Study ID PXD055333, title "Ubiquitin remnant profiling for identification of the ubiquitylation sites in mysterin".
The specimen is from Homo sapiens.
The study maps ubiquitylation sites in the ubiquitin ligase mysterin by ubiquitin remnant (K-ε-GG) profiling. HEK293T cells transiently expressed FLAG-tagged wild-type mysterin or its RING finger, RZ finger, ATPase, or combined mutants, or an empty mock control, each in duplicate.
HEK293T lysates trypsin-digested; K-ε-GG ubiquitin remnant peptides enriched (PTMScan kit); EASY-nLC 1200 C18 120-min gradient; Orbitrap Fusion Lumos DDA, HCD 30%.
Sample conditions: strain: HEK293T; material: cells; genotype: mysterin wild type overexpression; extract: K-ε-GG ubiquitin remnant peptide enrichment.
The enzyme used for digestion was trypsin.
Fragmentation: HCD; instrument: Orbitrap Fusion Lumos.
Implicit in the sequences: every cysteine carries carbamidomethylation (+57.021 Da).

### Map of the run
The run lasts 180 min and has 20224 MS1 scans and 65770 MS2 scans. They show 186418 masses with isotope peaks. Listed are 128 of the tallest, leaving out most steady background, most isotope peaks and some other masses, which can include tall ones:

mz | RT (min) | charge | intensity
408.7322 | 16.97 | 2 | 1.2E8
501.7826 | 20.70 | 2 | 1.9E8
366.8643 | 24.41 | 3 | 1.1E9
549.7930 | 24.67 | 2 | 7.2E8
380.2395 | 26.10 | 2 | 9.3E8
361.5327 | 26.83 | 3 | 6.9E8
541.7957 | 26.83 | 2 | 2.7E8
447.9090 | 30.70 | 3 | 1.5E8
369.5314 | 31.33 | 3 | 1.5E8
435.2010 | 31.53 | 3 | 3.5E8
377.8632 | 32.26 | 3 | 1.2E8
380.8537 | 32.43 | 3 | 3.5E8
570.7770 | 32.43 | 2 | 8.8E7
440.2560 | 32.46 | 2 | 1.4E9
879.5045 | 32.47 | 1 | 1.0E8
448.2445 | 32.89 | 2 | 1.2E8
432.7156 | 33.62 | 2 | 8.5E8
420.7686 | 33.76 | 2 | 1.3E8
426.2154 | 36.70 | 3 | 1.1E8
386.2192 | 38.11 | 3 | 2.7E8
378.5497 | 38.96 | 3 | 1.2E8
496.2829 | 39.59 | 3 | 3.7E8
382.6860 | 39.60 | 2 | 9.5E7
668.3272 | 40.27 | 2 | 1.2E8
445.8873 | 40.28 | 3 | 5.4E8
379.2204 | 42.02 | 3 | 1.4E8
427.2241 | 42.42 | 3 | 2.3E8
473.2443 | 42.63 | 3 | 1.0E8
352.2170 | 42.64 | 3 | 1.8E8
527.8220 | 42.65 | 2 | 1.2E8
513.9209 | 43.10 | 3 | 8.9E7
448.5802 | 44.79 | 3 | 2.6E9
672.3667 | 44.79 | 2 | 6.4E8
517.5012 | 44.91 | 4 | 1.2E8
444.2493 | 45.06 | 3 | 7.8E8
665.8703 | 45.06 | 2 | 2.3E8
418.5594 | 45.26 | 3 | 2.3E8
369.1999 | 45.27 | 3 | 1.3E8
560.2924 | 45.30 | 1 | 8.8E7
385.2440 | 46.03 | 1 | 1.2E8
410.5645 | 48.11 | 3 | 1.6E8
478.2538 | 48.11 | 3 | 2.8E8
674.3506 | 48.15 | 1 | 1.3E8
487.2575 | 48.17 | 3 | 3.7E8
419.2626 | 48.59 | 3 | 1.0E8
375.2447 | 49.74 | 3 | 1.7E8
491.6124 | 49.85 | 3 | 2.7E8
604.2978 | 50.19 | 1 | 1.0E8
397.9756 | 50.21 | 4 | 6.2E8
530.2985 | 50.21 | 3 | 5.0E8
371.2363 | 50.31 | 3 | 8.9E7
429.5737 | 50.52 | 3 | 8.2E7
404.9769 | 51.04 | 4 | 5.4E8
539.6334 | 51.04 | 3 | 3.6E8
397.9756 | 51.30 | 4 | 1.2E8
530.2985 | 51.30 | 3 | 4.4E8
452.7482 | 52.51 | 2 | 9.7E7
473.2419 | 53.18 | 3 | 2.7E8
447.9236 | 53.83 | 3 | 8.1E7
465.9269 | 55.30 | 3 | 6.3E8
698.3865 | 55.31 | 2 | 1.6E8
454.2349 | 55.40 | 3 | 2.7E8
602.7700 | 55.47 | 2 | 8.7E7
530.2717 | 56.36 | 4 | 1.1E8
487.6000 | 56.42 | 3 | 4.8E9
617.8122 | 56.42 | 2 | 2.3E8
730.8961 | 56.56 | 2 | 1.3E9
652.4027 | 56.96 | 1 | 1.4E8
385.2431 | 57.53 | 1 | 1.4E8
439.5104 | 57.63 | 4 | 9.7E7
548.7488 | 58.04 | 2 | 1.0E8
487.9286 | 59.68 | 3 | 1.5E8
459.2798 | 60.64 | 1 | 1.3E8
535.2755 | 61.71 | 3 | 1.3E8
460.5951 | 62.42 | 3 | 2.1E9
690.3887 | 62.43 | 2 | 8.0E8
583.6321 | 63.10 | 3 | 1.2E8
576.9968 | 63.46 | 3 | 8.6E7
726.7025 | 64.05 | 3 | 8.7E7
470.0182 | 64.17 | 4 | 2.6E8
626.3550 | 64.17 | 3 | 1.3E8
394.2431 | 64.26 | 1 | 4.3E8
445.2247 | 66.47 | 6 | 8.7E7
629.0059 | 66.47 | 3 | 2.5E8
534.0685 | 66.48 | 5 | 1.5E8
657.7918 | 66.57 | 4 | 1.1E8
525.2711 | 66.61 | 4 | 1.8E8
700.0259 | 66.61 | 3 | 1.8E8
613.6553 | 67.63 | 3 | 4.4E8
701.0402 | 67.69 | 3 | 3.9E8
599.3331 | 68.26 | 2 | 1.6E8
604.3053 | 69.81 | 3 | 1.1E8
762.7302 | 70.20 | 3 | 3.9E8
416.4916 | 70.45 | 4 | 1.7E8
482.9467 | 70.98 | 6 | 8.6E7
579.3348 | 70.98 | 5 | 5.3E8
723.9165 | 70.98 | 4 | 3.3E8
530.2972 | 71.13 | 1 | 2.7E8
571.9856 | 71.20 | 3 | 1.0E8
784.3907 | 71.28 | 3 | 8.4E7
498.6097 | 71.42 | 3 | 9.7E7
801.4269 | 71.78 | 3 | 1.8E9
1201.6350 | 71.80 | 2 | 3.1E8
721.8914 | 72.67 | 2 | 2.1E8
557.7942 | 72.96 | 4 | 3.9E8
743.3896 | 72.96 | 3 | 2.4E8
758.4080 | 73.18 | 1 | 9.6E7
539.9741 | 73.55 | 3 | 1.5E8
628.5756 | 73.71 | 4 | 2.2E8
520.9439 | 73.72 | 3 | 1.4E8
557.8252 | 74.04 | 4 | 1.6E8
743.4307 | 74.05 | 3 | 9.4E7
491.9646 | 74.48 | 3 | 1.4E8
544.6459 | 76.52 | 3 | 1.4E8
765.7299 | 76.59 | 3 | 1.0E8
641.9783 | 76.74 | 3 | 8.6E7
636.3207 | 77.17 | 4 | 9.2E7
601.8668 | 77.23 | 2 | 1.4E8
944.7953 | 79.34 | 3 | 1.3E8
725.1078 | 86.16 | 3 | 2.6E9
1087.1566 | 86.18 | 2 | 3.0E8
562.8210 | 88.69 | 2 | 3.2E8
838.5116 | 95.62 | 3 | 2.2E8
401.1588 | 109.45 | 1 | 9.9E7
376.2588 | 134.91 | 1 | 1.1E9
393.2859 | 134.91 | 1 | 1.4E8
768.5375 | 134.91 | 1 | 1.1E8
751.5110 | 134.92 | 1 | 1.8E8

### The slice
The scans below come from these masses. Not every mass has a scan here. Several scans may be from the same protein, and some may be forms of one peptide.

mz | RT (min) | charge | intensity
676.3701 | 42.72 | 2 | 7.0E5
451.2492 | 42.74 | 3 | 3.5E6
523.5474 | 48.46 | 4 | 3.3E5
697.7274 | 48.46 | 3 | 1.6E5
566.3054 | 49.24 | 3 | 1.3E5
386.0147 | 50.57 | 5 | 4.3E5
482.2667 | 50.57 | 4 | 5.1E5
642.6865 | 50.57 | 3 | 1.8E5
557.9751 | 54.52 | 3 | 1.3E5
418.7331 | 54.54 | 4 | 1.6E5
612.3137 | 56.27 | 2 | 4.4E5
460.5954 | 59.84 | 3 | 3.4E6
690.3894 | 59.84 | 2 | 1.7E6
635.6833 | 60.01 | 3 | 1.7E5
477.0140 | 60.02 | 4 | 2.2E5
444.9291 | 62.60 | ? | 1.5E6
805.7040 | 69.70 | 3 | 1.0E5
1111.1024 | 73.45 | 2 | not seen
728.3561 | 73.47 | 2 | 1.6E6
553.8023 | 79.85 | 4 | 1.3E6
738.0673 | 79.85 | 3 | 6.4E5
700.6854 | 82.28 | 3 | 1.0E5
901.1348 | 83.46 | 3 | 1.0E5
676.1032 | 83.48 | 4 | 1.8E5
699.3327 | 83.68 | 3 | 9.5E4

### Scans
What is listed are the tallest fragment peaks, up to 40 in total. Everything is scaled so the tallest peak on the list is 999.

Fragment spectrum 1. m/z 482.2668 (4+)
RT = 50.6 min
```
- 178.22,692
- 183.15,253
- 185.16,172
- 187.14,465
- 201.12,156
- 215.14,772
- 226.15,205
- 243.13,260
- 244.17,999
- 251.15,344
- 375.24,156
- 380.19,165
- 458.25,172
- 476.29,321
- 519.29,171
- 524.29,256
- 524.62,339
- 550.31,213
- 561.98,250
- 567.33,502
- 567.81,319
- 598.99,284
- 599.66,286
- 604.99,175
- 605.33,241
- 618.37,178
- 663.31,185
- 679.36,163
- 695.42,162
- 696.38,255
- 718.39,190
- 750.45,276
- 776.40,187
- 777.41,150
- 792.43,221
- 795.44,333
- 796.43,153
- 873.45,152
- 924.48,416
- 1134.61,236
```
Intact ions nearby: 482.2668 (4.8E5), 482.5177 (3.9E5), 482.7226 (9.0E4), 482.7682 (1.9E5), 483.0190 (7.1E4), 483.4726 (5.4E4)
Fragment matches:
| m/z | ion |
|---|---|
| 215.14 | a2 |
| 226.15 | y2-H2O |
| 243.13 | b2 |
| 244.17 | y2 |
| 251.15 | int. LH |
| 380.19 | int. ELH |
| 519.29 | y9²⁺ |
| 524.29 | y13³⁺ |
| 524.62 | y13³⁺ iso1 |
| 550.31 | b5 |
| 561.98 | y14³⁺ |
| 567.33 | y5 |
| 567.81 | y10²⁺ |
| 604.99 | y15³⁺ |
| 605.33 | y15³⁺ iso1 |
| 696.38 | y6 |
| 777.41 | y7-H2O |
| 792.43 | b6 |
| 795.44 | y7 |
| 924.48 | y8 |
| 1134.61 | y10 |
Candidate peptides:
1. IELHGK[+114.0429]PIEVEHSVPK (confident)

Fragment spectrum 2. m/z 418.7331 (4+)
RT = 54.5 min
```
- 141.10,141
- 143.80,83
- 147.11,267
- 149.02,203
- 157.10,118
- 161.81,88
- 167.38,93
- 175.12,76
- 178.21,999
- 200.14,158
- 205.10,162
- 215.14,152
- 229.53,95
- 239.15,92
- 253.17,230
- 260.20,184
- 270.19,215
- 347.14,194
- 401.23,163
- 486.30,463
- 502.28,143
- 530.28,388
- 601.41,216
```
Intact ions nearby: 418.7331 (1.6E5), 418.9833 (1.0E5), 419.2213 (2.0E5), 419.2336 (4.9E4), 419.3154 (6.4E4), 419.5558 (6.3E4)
Fragment matches:
| m/z | ion |
|---|---|
| 147.11 | y1 |
| 253.17 | b2-NH3 |
| 260.20 | y2 |
| 270.19 | b2 |
| 401.23 | b3 |
| 502.28 | a4 |
| 530.28 | b4 |
| 601.41 | y4 |
Candidate peptides:
1. IRMEPDETVK[+114.0429]VLK (confident)

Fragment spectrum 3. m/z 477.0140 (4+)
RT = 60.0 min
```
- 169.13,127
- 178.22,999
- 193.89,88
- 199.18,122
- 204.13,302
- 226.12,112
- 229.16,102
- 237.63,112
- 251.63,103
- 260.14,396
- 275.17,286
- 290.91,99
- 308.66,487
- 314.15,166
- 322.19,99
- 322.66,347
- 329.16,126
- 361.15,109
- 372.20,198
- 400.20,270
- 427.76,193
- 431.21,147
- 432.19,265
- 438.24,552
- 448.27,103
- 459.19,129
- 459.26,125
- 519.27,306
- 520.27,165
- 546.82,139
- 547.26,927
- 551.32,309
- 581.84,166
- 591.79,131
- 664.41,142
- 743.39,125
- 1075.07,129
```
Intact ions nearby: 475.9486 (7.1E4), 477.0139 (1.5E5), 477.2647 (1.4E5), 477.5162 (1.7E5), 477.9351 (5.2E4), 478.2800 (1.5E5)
Fragment matches:
| m/z | ion |
|---|---|
| 204.13 | y2 |
| 275.17 | y3 |
| 314.15 | b6-NH3²⁺ |
| 322.66 | b6²⁺ |
| 329.16 | b3 |
| 372.20 | b7²⁺ |
| 400.20 | b4 |
| 438.24 | y4 |
| 519.27 | a5 |
| 547.26 | b5 |
| 551.32 | y5 |
| 581.84 | y10²⁺ |
| 664.41 | y6 |
| 743.39 | b7 |
Candidate peptides:
1. GRDAFPVAGQK[+114.0429]LIYAGK (confident)

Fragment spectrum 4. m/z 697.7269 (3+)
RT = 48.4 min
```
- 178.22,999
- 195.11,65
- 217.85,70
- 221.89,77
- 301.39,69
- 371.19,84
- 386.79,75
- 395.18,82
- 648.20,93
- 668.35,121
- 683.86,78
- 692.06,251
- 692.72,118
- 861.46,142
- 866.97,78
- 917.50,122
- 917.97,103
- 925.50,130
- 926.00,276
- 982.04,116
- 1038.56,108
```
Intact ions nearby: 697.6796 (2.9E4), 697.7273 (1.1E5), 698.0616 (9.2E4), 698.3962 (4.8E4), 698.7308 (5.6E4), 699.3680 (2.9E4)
Fragment matches:
| m/z | ion |
|---|---|
| 371.19 | int. IQE |
| 668.35 | y5 |
| 683.86 | y10²⁺ |
| 692.06 | p-NH3³⁺ |
| 861.46 | y13²⁺ |
| 925.50 | y14²⁺ |
| 926.00 | y14²⁺ iso1 |
| 982.04 | y15²⁺ |
| 1038.56 | y7 |
Candidate peptides:
1. KIQEILTQVK[+114.0429]QHQQQK (probable)

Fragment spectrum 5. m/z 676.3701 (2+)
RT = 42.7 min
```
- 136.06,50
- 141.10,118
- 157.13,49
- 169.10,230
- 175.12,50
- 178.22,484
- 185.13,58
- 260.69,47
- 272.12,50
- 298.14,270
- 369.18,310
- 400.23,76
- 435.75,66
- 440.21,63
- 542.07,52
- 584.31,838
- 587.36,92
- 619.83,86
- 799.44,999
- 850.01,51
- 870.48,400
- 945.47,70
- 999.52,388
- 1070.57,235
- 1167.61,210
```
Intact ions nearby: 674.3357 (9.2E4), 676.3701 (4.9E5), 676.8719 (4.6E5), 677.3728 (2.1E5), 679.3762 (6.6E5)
Fragment matches:
| m/z | ion |
|---|---|
| 141.10 | int. AP-CO |
| 157.13 | a2 |
| 169.10 | int. AP |
| 175.12 | y1 |
| 185.13 | b2 |
| 272.12 | int. AEA |
| 298.14 | int. PAE |
| 369.18 | int. APAE |
| 400.23 | y6²⁺ |
| 435.75 | y7²⁺ |
| 584.31 | y10²⁺ |
| 587.36 | y4 |
| 619.83 | y11²⁺ |
| 799.44 | y6 |
| 870.48 | y7 |
| 999.52 | y8 |
| 1070.57 | y9 |
| 1167.61 | y10 |
Candidate peptides:
1. IAPAEAPDAK[+114.0429]VR (confident)

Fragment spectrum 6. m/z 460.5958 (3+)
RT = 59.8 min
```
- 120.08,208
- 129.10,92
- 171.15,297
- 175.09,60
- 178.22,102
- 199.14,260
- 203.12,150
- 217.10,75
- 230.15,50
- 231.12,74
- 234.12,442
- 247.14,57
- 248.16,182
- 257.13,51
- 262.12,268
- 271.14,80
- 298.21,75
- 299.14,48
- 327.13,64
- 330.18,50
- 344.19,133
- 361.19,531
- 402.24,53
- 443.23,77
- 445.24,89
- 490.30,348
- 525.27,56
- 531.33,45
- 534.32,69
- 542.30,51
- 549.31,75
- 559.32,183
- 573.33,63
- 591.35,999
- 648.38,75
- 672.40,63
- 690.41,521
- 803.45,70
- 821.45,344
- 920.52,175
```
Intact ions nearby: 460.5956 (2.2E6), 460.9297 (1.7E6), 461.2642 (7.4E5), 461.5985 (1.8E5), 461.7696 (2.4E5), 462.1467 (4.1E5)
Fragment matches:
| m/z | ion |
|---|---|
| 120.08 | immonium F |
| 129.10 | y1-H2O |
| 171.15 | int. VV-CO |
| 199.14 | int. VV |
| 203.12 | int. VM-CO |
| 230.15 | y2-H2O |
| 231.12 | int. VM |
| 234.12 | a2 |
| 247.14 | int. FV |
| 248.16 | y2 |
| 262.12 | b2 |
| 298.21 | int. VVV |
| 330.18 | int. VVM |
| 344.19 | int. TK[+114.0429] |
| 361.19 | b3 |
| 443.23 | b4-NH3 |
| 445.24 | int. TK[+114.0429]T |
| 490.30 | y3 |
| 531.33 | a5 |
| 542.30 | b5-NH3 |
| 559.32 | b5 |
| 573.33 | y4-H2O |
| 591.35 | y4 |
| 672.40 | y5-H2O |
| 690.41 | y5 |
| 803.45 | y6-H2O |
| 821.45 | y6 |
| 920.52 | y7 |
Candidate peptides:
1. NFVVVMVTK[+114.0429]TK (confident)

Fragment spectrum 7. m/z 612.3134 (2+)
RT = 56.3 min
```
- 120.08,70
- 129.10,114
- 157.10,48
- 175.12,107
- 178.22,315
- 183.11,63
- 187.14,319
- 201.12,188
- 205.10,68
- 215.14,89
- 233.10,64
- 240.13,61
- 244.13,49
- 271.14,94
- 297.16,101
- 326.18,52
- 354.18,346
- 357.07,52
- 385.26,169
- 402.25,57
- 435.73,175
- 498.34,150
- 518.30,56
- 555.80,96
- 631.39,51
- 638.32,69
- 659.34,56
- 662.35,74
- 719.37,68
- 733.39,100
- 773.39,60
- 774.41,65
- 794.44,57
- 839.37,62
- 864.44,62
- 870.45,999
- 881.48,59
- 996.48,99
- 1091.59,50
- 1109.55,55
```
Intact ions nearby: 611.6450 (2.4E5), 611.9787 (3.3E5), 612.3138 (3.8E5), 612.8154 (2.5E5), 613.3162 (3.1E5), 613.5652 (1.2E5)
Fragment matches:
| m/z | ion |
|---|---|
| 175.12 | y1 |
| 326.18 | a2 |
| 354.18 | b2 |
| 385.26 | y3 |
| 435.73 | y7²⁺ |
| 498.34 | y4 |
| 773.39 | y6 |
| 839.37 | b6 |
| 870.45 | y7 |
Candidate peptides:
1. [-17.0265]-QK[+114.0429]PCDLPLR (confident)

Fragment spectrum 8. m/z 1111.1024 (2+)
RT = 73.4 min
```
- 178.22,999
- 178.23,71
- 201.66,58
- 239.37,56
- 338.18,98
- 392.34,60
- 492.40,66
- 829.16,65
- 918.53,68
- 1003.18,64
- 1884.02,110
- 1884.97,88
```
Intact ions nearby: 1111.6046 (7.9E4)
Fragment matches:
| m/z | ion |
|---|---|
| 338.18 | y2 |
| 918.53 | y7 |
| 1884.02 | b16 |
Candidate peptides:
1. LIYAGK[+114.0429]ILSDDVPIRDYR (possible)

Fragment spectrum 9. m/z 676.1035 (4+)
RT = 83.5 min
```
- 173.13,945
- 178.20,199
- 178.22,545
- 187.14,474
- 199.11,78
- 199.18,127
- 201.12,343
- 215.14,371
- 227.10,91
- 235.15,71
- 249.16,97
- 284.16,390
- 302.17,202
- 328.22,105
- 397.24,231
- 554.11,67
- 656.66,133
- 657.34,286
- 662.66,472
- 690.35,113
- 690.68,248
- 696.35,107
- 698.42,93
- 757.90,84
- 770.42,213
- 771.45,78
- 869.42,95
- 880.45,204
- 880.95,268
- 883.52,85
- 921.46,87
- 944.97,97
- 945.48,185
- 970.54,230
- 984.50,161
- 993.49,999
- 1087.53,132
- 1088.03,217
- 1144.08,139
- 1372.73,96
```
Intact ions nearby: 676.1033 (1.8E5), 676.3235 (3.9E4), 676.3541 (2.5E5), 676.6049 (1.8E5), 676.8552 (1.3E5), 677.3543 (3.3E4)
Fragment matches:
| m/z | ion |
|---|---|
| 173.13 | a2 |
| 187.14 | int. IT-CO |
| 199.11 | int. TP |
| 201.12 | b2 |
| 215.14 | int. IT |
| 227.10 | int. PE |
| 284.16 | b3-H2O |
| 302.17 | b3 |
| 328.22 | int. ITI |
| 397.24 | b4-H2O |
| 657.34 | y5 |
| 662.66 | y17³⁺ |
| 696.35 | y18³⁺ |
| 698.42 | b7-H2O |
| 757.90 | y12²⁺ |
| 770.42 | y6 |
| 880.45 | y15²⁺ |
| 880.95 | y15²⁺ iso1 |
| 883.52 | y7 |
| 944.97 | y16²⁺ |
| 970.54 | y8 |
| 984.50 | y17-H2O²⁺ |
| 993.49 | y17²⁺ |
| 1087.53 | y19²⁺ |
| 1088.03 | y19²⁺ iso1 |
| 1144.08 | b21²⁺ |
Candidate peptides:
1. SITILSTPEGTSAACK[+114.0429]SILEIMHK (confident)

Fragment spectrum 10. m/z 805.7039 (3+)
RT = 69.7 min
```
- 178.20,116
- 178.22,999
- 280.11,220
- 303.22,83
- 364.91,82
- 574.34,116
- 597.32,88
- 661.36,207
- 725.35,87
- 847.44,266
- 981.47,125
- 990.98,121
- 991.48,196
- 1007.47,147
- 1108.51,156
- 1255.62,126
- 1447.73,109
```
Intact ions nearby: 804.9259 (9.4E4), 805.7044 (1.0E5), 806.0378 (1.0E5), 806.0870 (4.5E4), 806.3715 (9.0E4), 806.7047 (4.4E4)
Fragment matches:
| m/z | ion |
|---|---|
| 280.11 | a2 |
| 574.34 | y6 |
| 661.36 | y7 |
| 725.35 | int. PK[+114.0429]QEGA |
| 847.44 | y8 |
| 981.47 | y17-H2O²⁺ |
| 1007.47 | y9 |
| 1108.51 | y10 |
Candidate peptides:
1. CFQPK[+114.0429]QEGAFTCWSAVTGAR (probable)

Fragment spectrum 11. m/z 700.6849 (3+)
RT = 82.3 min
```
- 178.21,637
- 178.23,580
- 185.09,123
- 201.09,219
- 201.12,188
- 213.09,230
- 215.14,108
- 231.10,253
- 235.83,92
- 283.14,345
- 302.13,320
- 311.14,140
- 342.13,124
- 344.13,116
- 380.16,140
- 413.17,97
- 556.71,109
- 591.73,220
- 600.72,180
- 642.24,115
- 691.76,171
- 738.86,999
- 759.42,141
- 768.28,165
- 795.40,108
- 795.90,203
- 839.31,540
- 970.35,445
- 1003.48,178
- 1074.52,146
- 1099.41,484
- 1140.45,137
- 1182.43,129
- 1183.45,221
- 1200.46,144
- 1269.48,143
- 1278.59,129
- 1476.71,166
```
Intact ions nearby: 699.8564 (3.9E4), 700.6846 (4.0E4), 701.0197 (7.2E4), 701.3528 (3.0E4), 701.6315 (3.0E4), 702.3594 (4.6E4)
Fragment matches:
| m/z | ion |
|---|---|
| 283.14 | a2 |
| 311.14 | b2 |
| 380.16 | b3-H2O |
| 738.86 | y12²⁺ |
| 795.40 | y13²⁺ |
| 795.90 | y13²⁺ iso1 |
| 1003.48 | y7 |
| 1074.52 | y8 |
| 1476.71 | y12 |
Candidate peptides:
1. YFSLIPTGFADEDINK[+114.0429]R (probable)

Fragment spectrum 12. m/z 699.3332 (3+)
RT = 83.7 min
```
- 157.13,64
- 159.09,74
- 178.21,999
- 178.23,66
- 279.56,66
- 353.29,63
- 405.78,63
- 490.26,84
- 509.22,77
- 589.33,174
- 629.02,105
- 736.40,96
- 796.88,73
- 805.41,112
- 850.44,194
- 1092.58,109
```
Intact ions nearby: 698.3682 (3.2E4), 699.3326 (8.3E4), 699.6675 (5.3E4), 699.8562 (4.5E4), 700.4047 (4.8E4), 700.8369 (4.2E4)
Fragment matches:
| m/z | ion |
|---|---|
| 159.09 | immonium W |
| 490.26 | y4 |
| 589.33 | y5 |
| 736.40 | y6 |
| 796.88 | y12-NH3²⁺ |
| 805.41 | y12²⁺ |
| 850.44 | y7 |
| 1092.58 | y8 |
Candidate peptides:
1. QEDNPFSWK[+114.0429]NFVDTVR (probable)

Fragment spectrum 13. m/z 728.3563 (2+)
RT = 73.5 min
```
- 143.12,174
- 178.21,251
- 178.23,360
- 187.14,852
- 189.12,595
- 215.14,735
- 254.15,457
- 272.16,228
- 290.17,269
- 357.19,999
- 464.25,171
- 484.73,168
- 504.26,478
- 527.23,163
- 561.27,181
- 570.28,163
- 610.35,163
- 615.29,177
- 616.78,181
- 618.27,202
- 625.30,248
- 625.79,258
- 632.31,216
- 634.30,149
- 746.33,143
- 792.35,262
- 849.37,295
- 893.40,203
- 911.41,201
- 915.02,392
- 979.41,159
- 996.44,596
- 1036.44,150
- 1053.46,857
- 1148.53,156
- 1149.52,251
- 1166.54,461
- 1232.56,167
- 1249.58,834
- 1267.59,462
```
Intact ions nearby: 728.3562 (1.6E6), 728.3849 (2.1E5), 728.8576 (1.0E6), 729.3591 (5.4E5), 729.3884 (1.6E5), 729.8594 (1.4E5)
Fragment matches:
| m/z | ion |
|---|---|
| 187.14 | int. LT-CO |
| 189.12 | y2 |
| 215.14 | int. LT |
| 272.16 | y3-H2O |
| 290.17 | y3 |
| 357.19 | b2 |
| 504.26 | b3 |
| 527.23 | b8²⁺ |
| 615.29 | b4-NH3 |
| 625.30 | b10-H2O²⁺ |
| 625.79 | b10-NH3²⁺ |
| 632.31 | b4 |
| 634.30 | b10²⁺ |
| 792.35 | b5 |
| 849.37 | b6 |
| 979.41 | b7-NH3 |
| 996.44 | b7 |
| 1036.44 | b8-NH3 |
| 1053.46 | b8 |
| 1148.53 | b9-H2O |
| 1149.52 | b9-NH3 |
| 1166.54 | b9 |
| 1249.58 | b10-H2O |
| 1267.59 | b10 |
Candidate peptides:
1. NK[+114.0429]FQCGFGLTIG (confident)

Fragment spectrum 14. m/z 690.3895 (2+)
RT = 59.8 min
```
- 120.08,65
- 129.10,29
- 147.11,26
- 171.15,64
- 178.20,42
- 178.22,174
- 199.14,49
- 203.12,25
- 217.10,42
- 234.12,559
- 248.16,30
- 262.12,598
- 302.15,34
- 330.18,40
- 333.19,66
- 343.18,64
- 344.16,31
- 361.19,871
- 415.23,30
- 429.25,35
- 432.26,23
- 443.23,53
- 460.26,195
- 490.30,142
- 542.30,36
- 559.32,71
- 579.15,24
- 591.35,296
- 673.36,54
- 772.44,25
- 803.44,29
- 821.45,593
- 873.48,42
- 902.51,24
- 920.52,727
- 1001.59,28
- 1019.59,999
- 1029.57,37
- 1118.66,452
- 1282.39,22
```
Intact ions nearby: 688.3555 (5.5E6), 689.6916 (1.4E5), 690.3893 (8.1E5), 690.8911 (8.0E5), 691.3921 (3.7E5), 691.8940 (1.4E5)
Same neutral mass as scan 6, at another charge and at about the same time. The peaks in common include that scan's b2, b3, b5, y2, y3, y4, y6 and y7.
Fragment matches:
| m/z | ion |
|---|---|
| 120.08 | immonium F |
| 129.10 | y1-H2O |
| 147.11 | y1 |
| 171.15 | int. VV-CO |
| 199.14 | int. VV |
| 234.12 | a2 |
| 248.16 | y2 |
| 262.12 | b2 |
| 330.18 | int. VVM |
| 333.19 | a3 |
| 343.18 | b3-H2O |
| 344.16 | b3-NH3 |
| 361.19 | b3 |
| 429.25 | int. VVVM |
| 432.26 | a4 |
| 443.23 | b4-NH3 |
| 460.26 | b4 |
| 490.30 | y3 |
| 542.30 | b5-NH3 |
| 559.32 | b5 |
| 591.35 | y4 |
| 803.44 | y6-H2O |
| 821.45 | y6 |
| 902.51 | y7-H2O |
| 920.52 | y7 |
| 1019.59 | y8 |
| 1118.66 | y9 |
Candidate peptides:
1. NFVVVMVTK[+114.0429]TK (confident)

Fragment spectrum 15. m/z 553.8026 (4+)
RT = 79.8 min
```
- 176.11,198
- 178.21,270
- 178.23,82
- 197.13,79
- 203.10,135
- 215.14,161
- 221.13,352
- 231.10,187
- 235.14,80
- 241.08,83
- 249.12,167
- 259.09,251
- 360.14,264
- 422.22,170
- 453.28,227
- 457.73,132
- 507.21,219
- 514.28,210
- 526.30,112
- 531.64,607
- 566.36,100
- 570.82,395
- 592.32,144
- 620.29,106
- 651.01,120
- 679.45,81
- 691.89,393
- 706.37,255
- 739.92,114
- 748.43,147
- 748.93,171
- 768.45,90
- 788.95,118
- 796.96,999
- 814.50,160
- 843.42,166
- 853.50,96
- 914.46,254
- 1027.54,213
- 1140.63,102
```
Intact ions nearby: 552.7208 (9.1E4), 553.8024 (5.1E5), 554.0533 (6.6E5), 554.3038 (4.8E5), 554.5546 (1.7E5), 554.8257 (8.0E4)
Fragment matches:
| m/z | ion |
|---|---|
| 203.10 | int. TE-CO |
| 221.13 | a2 |
| 231.10 | int. TE |
| 241.08 | int. EE-H2O |
| 249.12 | b2 |
| 259.09 | int. EE |
| 360.14 | int. TEE |
| 422.22 | y7²⁺ |
| 453.28 | int. PLK[+114.0429] |
| 457.73 | y8²⁺ |
| 507.21 | b4 |
| 514.28 | y9²⁺ |
| 531.64 | y13³⁺ |
| 570.82 | y10²⁺ |
| 592.32 | y5 |
| 620.29 | b5 |
| 679.45 | int. PLK[+114.0429]IL |
| 691.89 | y11²⁺ |
| 706.37 | y6 |
| 739.92 | y12-NH3²⁺ |
| 748.43 | y12²⁺ |
| 748.93 | y12²⁺ iso1 |
| 796.96 | y13²⁺ |
| 843.42 | y7 |
| 853.50 | y14²⁺ |
| 914.46 | y8 |
| 1027.54 | y9 |
| 1140.63 | y10 |
Candidate peptides:
1. FTEEIPLK[+114.0429]ILAHNNFVGR (confident)

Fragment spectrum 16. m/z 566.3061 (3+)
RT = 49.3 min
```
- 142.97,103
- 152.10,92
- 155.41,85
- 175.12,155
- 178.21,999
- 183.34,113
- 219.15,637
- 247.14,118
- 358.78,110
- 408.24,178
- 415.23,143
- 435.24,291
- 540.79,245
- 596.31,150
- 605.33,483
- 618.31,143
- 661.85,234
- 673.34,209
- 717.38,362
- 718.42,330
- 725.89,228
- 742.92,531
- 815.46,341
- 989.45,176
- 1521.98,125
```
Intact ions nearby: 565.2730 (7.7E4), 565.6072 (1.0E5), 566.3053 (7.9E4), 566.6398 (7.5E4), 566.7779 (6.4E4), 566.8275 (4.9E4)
Fragment matches:
| m/z | ion |
|---|---|
| 219.15 | a2 |
| 247.14 | b2 |
| 408.24 | y6²⁺ |
| 540.79 | y9²⁺ |
| 596.31 | y10-H2O²⁺ |
| 605.33 | y4 |
| 661.85 | y11²⁺ |
| 717.38 | y12-NH3²⁺ |
| 718.42 | y5 |
| 725.89 | y12²⁺ |
| 815.46 | y6 |
Candidate peptides:
1. FVQLEGAHPLEK[+114.0429]SK (likely)
2. FVQLEGAHPLEKSK[+114.0429] (unlikely)
Localization is not certain.

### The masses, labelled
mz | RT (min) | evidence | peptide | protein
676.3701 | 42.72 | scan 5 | IAPAEAPDAK[+114.0429]VR | IGF2BP3
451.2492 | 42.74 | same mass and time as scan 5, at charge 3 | IAPAEAPDAK[+114.0429]VR | IGF2BP3
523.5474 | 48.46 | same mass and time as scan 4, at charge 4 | KIQEILTQVK[+114.0429]QHQQQK | IGF2BP3
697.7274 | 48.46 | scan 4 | KIQEILTQVK[+114.0429]QHQQQK | IGF2BP3
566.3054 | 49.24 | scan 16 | FVQLEGAHPLEK[+114.0429]SK (site uncertain) | NOC4L
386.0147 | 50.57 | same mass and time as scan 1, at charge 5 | IELHGK[+114.0429]PIEVEHSVPK | IGF2BP3
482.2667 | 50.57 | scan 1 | IELHGK[+114.0429]PIEVEHSVPK | IGF2BP3
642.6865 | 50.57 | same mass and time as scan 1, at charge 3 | IELHGK[+114.0429]PIEVEHSVPK | IGF2BP3
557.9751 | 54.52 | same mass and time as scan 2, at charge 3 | IRMEPDETVK[+114.0429]VLK | RAD23A
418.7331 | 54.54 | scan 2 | IRMEPDETVK[+114.0429]VLK | RAD23A
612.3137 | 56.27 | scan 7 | [-17.0265]-QK[+114.0429]PCDLPLR | IGF2BP3
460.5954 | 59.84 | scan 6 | NFVVVMVTK[+114.0429]TK | RAD23A
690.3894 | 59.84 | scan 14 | NFVVVMVTK[+114.0429]TK | RAD23A
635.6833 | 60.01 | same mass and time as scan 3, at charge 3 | GRDAFPVAGQK[+114.0429]LIYAGK | RAD23A
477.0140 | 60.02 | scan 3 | GRDAFPVAGQK[+114.0429]LIYAGK | RAD23A
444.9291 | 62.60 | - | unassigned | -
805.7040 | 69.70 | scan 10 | CFQPK[+114.0429]QEGAFTCWSAVTGAR | APEX2
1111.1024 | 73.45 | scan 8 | LIYAGK[+114.0429]ILSDDVPIRDYR (uncertain) | RAD23A, if the peptide is right
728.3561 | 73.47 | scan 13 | NK[+114.0429]FQCGFGLTIG | TOMM40
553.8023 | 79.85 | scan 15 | FTEEIPLK[+114.0429]ILAHNNFVGR | IGF2BP3
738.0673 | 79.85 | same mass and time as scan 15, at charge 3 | FTEEIPLK[+114.0429]ILAHNNFVGR | IGF2BP3
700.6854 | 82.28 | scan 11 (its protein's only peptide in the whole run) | YFSLIPTGFADEDINK[+114.0429]R | ETNK1 (rests on one peptide)
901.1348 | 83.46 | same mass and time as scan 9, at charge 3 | SITILSTPEGTSAACK[+114.0429]SILEIMHK | IGF2BP3
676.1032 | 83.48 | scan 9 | SITILSTPEGTSAACK[+114.0429]SILEIMHK | IGF2BP3
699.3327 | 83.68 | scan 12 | QEDNPFSWK[+114.0429]NFVDTVR | SLC12A7

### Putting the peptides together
- Scans 1, 4, 5, 7, 9 and 15: 6 peptides of Insulin-like growth factor 2 mRNA-binding protein 3 (IGF2BP3, O00425). These scans cover residues 61-76, 191-199, 243-266, 273-290, 441-452 and 552-567 of its 579 residues.
- Scans 2, 3, 6 and 14: 3 peptides of UV excision repair protein RAD23 homolog A (RAD23A, P54725). These scans cover residues 17-29, 37-53 and 70-80 of its 363 residues. Scan 8 may belong here too.